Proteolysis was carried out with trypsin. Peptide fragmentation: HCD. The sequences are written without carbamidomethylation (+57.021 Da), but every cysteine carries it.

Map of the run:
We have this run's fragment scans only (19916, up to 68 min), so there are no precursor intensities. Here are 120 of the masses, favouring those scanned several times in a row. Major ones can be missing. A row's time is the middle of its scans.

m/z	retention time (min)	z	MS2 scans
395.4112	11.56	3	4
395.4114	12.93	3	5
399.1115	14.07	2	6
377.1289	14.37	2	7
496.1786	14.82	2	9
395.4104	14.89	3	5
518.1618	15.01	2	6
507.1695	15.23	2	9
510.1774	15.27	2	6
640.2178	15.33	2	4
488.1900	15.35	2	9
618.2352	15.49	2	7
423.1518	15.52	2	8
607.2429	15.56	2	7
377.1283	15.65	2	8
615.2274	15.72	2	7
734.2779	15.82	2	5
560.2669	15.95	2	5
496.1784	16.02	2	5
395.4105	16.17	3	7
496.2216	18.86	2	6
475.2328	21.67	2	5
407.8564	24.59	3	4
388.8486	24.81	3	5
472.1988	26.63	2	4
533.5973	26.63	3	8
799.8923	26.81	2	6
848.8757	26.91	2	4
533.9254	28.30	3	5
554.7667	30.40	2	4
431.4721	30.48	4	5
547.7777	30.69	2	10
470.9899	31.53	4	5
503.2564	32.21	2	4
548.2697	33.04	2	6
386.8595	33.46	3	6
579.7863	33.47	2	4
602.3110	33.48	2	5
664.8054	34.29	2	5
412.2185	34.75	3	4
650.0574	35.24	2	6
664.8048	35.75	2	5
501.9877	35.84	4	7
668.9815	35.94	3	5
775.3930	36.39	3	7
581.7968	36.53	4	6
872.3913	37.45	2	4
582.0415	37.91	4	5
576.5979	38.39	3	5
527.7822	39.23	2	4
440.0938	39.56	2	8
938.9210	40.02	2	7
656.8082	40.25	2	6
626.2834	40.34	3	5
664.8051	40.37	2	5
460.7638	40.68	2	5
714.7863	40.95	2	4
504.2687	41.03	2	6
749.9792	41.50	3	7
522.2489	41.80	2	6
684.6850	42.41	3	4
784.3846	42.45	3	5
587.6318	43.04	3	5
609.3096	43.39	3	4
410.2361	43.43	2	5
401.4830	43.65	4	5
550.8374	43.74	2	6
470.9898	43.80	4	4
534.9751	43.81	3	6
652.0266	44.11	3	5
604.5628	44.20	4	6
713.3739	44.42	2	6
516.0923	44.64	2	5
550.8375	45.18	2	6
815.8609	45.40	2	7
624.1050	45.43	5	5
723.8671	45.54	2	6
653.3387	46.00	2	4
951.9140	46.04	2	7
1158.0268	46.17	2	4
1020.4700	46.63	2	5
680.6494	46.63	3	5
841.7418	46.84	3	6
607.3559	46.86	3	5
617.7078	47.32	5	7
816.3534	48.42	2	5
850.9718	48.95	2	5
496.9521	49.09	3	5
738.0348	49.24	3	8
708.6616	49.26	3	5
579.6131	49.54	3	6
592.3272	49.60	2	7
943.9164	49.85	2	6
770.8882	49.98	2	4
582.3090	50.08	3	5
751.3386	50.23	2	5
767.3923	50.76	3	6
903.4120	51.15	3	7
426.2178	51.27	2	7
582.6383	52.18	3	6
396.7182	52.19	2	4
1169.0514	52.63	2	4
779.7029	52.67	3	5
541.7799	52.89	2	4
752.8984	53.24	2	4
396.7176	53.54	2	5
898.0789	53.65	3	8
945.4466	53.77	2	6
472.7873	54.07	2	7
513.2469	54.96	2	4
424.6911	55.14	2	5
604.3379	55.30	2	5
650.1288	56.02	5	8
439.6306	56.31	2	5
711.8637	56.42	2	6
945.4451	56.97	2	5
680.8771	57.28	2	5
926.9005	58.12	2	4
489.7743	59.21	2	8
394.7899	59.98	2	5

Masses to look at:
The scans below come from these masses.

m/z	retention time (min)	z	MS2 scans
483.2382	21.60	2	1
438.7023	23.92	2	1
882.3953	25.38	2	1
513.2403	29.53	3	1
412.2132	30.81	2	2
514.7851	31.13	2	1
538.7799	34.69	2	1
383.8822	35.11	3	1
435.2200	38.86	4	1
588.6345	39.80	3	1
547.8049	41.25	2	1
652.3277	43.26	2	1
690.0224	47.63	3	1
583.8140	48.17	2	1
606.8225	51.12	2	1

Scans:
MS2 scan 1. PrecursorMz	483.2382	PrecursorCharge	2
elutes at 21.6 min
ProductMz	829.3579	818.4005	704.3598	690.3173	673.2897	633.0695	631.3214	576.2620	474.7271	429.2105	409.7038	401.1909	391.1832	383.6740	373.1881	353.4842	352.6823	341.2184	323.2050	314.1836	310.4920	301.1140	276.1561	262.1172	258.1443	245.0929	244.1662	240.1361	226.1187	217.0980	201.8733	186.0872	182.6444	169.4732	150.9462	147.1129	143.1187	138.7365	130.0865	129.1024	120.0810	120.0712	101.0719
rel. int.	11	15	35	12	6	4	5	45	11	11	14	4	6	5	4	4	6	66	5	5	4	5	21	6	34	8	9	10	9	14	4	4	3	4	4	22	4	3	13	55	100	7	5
Ion assignments:
| m/z | ion |
|---|---|
| 147.1129 | y1+ |
| 276.1561 | y2+ |
| 391.1832 | y3+ |
| 576.2620 | y5+ |
| 704.3598 | y6+ |
| 352.6823 | y6++ |
| 818.4005 | y7+ |
| 409.7038 | y7++ |
| 262.1172 | b2+ |
| 690.3173 | b6+ |
| 129.1024 | y1-H2O+ |
| 130.0865 | y1-NH3+ |
| 258.1443 | y2-H2O+ |
| 401.1909 | y7-NH3++ |
| 245.0929 | b2-NH3+ |
| 373.1881 | b3-NH3+ |
| 673.2897 | b6-NH3+ |
| 474.7271 | p-NH3++ |
| 186.0872 | int(GQ) |
| 301.1140 | int(GQD) |
| 314.1836 | int(KGQ) |
| 429.2105 | int(KGQD) |
| 101.0719 | immonium Q |
| 120.0810 | immonium F |
Call: FNKGQDEK - secure

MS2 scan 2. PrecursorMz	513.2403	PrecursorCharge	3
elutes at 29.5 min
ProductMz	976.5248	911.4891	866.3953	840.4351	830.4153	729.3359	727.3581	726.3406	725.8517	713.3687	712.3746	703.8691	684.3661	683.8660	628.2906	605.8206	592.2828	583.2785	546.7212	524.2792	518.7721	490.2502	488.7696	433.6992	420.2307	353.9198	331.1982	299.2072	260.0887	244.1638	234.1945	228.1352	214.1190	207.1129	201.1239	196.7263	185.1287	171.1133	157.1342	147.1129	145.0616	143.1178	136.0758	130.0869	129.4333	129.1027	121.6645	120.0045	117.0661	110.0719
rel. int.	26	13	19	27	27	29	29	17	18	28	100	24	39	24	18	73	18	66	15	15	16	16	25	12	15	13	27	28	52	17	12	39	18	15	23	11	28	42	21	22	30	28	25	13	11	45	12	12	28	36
Ion assignments:
| m/z | ion |
|---|---|
| 147.1129 | y1+ |
| 420.2307 | y3+ |
| 592.2828 | y5+ |
| 729.3359 | y6+ |
| 866.3953 | y7+ |
| 433.6992 | y7++ |
| 490.2502 | y8++ |
| 583.2785 | y10++ |
| 725.8517 | y13++ |
| 145.0616 | b2+ |
| 260.0887 | b3+ |
| 129.1027 | y1-H2O+ |
| 130.0869 | y1-NH3+ |
| 117.0661 | a2+ |
| 110.0719 | immonium H |
Call: SGDIGELHHDGCIK - secure

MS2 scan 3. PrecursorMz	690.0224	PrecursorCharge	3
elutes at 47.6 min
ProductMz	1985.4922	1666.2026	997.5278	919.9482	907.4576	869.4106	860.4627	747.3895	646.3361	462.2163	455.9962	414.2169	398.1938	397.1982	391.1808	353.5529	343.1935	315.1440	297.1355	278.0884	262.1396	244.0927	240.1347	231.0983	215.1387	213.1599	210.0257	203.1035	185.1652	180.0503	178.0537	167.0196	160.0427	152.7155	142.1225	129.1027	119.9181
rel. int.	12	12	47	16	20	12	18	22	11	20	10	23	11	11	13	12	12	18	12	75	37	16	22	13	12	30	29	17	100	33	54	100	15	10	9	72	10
Ion assignments:
| m/z | ion |
|---|---|
| 262.1396 | y2+ |
| 391.1808 | y3+ |
| 462.2163 | y4+ |
| 646.3361 | y6+ |
| 747.3895 | y7+ |
| 860.4627 | y8+ |
| 997.5278 | y9+ |
| 213.1599 | b2+ |
| 869.4106 | y15-NH3++ |
| 919.9482 | y16-NH3++ |
| 185.1652 | a2+ |
Call: VLTEN[Deamidated]EIDRHLTAIAEKD - probable

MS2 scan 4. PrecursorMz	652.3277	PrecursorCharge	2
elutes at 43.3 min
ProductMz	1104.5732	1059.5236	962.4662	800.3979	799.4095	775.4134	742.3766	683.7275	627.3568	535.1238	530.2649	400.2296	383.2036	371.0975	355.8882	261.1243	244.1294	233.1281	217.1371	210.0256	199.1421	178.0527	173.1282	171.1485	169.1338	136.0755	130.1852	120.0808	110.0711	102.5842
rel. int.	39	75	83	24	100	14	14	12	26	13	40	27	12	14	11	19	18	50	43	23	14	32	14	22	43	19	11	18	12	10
Ion assignments:
| m/z | ion |
|---|---|
| 400.2296 | y4+ |
| 627.3568 | y6+ |
| 742.3766 | y7+ |
| 799.4095 | y8+ |
| 962.4662 | y9+ |
| 1059.5236 | y10+ |
| 530.2649 | y10++ |
| 383.2036 | y4-NH3+ |
| 217.1371 | a2+ |
| 233.1281 | int(PY-CO) |
| 261.1243 | int(PY) |
| 136.0755 | immonium Y |
Call: IMPYGDLNPGAR - secure

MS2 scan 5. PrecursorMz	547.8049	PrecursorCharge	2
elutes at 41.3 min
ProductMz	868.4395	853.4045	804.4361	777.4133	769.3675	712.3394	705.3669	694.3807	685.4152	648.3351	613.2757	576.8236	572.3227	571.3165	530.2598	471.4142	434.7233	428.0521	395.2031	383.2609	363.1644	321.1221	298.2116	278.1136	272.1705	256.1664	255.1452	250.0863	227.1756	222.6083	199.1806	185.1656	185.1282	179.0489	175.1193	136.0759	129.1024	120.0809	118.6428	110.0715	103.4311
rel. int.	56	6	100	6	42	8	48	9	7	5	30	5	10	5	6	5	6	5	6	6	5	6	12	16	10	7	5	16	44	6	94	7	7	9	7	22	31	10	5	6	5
Ion assignments:
| m/z | ion |
|---|---|
| 175.1193 | y1+ |
| 395.2031 | y3+ |
| 613.2757 | y5+ |
| 712.3394 | y6+ |
| 769.3675 | y7+ |
| 868.4395 | y8+ |
| 434.7233 | y8++ |
| 227.1756 | b2+ |
| 383.2609 | b4+ |
| 705.3669 | y7-CH4SO+ |
| 804.4361 | y8-CH4SO+ |
| 199.1806 | a2+ |
| 256.1664 | int(VGV) |
| 136.0759 | immonium Y |
Call: IIVGVAM[Oxidation]YGR - secure

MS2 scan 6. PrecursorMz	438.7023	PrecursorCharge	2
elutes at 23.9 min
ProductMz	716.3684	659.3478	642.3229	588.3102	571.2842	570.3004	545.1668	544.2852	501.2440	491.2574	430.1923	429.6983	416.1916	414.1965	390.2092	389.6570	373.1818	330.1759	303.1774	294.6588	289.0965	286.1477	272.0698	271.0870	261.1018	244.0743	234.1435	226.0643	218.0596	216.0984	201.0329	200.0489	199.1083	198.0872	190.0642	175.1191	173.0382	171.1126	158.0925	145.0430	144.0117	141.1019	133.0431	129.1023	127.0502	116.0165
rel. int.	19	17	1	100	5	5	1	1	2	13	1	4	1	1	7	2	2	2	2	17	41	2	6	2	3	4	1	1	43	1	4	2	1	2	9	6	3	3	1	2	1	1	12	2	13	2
Ion assignments:
| m/z | ion |
|---|---|
| 175.1191 | y1+ |
| 303.1774 | y2+ |
| 390.2092 | y3+ |
| 491.2574 | y4+ |
| 588.3102 | y5+ |
| 294.6588 | y5++ |
| 659.3478 | y6+ |
| 330.1759 | y6++ |
| 716.3684 | y7+ |
| 218.0596 | b2+ |
| 289.0965 | b3+ |
| 158.0925 | y1-NH3+ |
| 286.1477 | y2-NH3+ |
| 373.1818 | y3-NH3+ |
| 570.3004 | y5-H2O+ |
| 571.2842 | y5-NH3+ |
| 642.3229 | y6-NH3+ |
| 200.0489 | b2-H2O+ |
| 271.0870 | b3-H2O+ |
| 133.0431 | a1+ |
| 190.0642 | a2+ |
| 261.1018 | a3+ |
| 429.6983 | p-H2O++ |
| 430.1923 | p-NH3++ |
| 171.1126 | int(PT-CO) |
| 198.0872 | int(SQ-H2O) |
| 199.1083 | int(PT) |
| 216.0984 | int(SQ) |
| 414.1965 | int(PTSQ) |
Call: CGAPTSQR - secure

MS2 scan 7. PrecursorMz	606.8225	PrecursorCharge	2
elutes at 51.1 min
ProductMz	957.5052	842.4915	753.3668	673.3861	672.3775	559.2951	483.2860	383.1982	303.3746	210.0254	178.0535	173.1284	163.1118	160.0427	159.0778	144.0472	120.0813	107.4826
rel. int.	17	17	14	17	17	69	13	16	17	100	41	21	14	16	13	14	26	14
Ion assignments:
| m/z | ion |
|---|---|
| 559.2951 | y4+ |
| 672.3775 | y5+ |
| 842.4915 | y7+ |
| 957.5052 | y8+ |
| 159.0778 | b2+ |
Call: ASPDGLIPWTR - secure

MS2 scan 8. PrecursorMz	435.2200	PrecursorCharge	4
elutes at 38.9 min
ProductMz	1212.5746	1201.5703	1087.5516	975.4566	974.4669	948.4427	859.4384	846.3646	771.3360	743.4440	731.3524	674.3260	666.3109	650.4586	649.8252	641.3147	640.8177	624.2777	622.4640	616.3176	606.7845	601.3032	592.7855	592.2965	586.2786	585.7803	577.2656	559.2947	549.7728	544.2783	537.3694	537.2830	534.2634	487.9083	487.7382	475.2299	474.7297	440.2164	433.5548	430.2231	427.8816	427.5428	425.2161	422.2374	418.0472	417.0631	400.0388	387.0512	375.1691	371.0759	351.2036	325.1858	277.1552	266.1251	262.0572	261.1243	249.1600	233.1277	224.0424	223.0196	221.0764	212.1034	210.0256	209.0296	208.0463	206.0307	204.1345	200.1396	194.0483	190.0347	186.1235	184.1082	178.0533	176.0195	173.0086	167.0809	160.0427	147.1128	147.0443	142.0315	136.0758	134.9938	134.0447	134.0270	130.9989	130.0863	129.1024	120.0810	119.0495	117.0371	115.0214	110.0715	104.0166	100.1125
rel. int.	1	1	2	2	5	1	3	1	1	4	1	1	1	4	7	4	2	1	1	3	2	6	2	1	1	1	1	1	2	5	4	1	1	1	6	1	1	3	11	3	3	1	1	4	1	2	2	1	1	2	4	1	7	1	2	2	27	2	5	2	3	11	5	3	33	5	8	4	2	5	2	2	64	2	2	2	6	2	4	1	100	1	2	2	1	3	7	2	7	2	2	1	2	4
Ion assignments: -
Call: not identified

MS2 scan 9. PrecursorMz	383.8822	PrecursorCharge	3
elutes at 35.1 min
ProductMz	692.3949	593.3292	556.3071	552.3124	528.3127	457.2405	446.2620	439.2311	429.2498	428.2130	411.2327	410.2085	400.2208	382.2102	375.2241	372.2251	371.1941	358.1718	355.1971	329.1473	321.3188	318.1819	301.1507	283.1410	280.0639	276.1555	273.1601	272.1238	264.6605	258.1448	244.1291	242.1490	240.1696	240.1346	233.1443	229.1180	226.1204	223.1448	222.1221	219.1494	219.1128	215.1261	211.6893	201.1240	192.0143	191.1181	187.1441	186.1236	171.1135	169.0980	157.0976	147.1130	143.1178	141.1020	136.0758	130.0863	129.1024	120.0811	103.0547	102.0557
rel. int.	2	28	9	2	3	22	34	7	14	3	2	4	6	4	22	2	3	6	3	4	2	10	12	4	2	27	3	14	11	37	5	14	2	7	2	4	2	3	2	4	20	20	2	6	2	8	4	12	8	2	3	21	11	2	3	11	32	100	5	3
Ion assignments: -
Call: no confident match

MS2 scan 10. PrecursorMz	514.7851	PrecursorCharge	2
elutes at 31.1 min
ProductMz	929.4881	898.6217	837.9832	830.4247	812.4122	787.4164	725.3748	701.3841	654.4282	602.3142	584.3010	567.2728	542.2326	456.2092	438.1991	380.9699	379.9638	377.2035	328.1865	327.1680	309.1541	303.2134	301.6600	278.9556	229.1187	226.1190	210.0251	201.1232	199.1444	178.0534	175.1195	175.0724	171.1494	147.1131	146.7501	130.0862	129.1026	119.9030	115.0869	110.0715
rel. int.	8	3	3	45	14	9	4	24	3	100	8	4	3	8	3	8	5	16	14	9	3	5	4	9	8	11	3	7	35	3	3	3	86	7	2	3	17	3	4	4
Ion assignments:
| m/z | ion |
|---|---|
| 147.1131 | y1+ |
| 377.2035 | y3+ |
| 602.3142 | y5+ |
| 301.6600 | y5++ |
| 701.3841 | y6+ |
| 830.4247 | y7+ |
| 929.4881 | y8+ |
| 199.1444 | b2+ |
| 328.1865 | b3+ |
| 129.1026 | y1-H2O+ |
| 130.0862 | y1-NH3+ |
| 584.3010 | y5-H2O+ |
| 812.4122 | y7-H2O+ |
| 171.1494 | a2+ |
| 201.1232 | int(VE-CO) |
| 226.1190 | int(PQ) |
| 229.1187 | int(VE) |
| 309.1541 | int(PQT-H2O) |
| 327.1680 | int(PQT) |
| 456.2092 | int(PQTE) |
Call: VVEVPQTEK - secure

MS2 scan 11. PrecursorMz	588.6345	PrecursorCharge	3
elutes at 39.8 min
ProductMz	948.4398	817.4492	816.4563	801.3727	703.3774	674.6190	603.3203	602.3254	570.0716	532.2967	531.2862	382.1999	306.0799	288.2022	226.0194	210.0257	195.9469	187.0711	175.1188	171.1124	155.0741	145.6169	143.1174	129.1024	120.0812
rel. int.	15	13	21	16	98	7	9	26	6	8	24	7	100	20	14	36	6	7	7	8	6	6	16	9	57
Ion assignments:
| m/z | ion |
|---|---|
| 175.1188 | y1+ |
| 288.2022 | y2+ |
| 531.2862 | y4+ |
| 602.3254 | y5+ |
| 703.3774 | y6+ |
| 816.4563 | y7+ |
| 171.1124 | b2+ |
| 801.3727 | b8+ |
| 948.4398 | b9+ |
| 143.1174 | a2+ |
| 120.0812 | immonium F |
Call: AVDKDQSGFITANELR - secure

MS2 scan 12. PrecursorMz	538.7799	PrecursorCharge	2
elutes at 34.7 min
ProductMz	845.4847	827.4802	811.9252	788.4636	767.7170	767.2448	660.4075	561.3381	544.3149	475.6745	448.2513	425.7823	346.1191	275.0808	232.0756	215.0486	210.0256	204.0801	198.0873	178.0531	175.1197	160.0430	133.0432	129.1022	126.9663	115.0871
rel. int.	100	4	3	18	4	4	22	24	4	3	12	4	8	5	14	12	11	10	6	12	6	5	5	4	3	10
Ion assignments:
| m/z | ion |
|---|---|
| 175.1197 | y1+ |
| 448.2513 | y4+ |
| 561.3381 | y5+ |
| 660.4075 | y6+ |
| 788.4636 | y8+ |
| 845.4847 | y9+ |
| 232.0756 | b2+ |
| 346.1191 | b4+ |
| 544.3149 | y5-NH3+ |
| 827.4802 | y9-H2O+ |
| 204.0801 | a2+ |
| 275.0808 | int(CGG) |
| 133.0432 | immonium C(cam) |
Call: ACGGAVLSSVR - secure

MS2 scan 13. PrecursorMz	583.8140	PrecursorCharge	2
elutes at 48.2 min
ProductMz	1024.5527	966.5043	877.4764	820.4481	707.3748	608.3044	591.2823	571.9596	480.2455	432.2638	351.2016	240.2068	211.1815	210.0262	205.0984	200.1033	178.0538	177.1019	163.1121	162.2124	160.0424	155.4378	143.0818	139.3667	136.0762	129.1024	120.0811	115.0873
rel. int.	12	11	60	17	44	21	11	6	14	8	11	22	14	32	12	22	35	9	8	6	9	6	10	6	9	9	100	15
Ion assignments:
| m/z | ion |
|---|---|
| 351.2016 | y3+ |
| 480.2455 | y4+ |
| 608.3044 | y5+ |
| 707.3748 | y6+ |
| 820.4481 | y7+ |
| 877.4764 | y8+ |
| 1024.5527 | y9+ |
| 143.0818 | b2+ |
| 129.1024 | y1-H2O+ |
| 591.2823 | y5-NH3+ |
| 115.0873 | a2+ |
| 177.1019 | int(FG-CO) |
| 205.0984 | int(FG) |
| 120.0811 | immonium F |
Call: AAFGLVQEGFK - secure

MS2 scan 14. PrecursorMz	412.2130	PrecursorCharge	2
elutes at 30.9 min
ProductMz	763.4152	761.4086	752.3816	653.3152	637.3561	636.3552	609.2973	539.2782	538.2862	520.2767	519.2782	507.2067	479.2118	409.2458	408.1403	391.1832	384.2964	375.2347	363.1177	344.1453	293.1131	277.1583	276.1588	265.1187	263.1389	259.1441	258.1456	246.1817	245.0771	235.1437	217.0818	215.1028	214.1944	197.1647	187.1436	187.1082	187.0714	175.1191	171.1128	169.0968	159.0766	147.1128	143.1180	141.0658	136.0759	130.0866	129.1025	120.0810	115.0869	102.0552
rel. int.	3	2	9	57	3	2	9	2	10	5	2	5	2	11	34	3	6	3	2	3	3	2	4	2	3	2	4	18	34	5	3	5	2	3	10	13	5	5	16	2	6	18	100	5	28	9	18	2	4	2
Ion assignments:
| m/z | ion |
|---|---|
| 147.1128 | y1+ |
| 246.1817 | y2+ |
| 409.2458 | y3+ |
| 538.2862 | y4+ |
| 653.3152 | y5+ |
| 752.3816 | y6+ |
| 171.1128 | b2+ |
| 129.1025 | y1-H2O+ |
| 130.0866 | y1-NH3+ |
| 520.2767 | y4-H2O+ |
| 143.1180 | a2+ |
| 258.1456 | a3+ |
| 187.1082 | int(VD-CO) |
| 215.1028 | int(VD) |
| 217.0818 | int(DE-CO) |
| 235.1437 | int(YV-CO) |
| 245.0771 | int(DE) |
| 263.1389 | int(YV) |
| 265.1187 | int(EY-CO) |
| 293.1131 | int(EY) |
| 344.1453 | int(VDE) |
| 408.1403 | int(DEY) |
| 507.2067 | int(VDEY) |
| 102.0552 | immonium E |
| 136.0759 | immonium Y |
Call: AVDEYVK - secure

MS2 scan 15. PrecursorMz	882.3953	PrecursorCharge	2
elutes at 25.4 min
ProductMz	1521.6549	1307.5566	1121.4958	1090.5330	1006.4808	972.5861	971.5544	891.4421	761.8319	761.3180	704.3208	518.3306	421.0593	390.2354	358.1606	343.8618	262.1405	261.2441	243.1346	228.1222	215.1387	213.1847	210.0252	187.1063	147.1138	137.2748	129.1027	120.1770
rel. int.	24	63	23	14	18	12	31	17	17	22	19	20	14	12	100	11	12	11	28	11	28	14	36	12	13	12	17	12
Ion assignments:
| m/z | ion |
|---|---|
| 147.1138 | y1+ |
| 262.1405 | y2+ |
| 390.2354 | y3+ |
| 518.3306 | y4+ |
| 891.4421 | y7+ |
| 1006.4808 | y8+ |
| 1121.4958 | y9+ |
| 1307.5566 | y11+ |
| 1521.6549 | y13+ |
| 243.1346 | b2+ |
| 358.1606 | b3+ |
| 129.1027 | y1-H2O+ |
| 215.1387 | a2+ |
Call: IEDVGEDDEEDKKDK - secure

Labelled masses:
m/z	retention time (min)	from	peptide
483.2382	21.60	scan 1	FNKGQDEK
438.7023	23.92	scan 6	CGAPTSQR
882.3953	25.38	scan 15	IEDVGEDDEEDKKDK
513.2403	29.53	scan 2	SGDIGELHHDGCIK
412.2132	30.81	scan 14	AVDEYVK
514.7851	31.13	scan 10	VVEVPQTEK
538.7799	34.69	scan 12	ACGGAVLSSVR
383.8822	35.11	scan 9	no label
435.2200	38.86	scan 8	no label
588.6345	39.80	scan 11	AVDKDQSGFITANELR
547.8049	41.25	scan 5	IIVGVAM[Oxidation]YGR
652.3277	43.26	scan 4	IMPYGDLNPGAR
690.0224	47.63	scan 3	VLTEN[Deamidated]EIDRHLTAIAEKD
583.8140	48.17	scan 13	AAFGLVQEGFK
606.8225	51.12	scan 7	ASPDGLIPWTR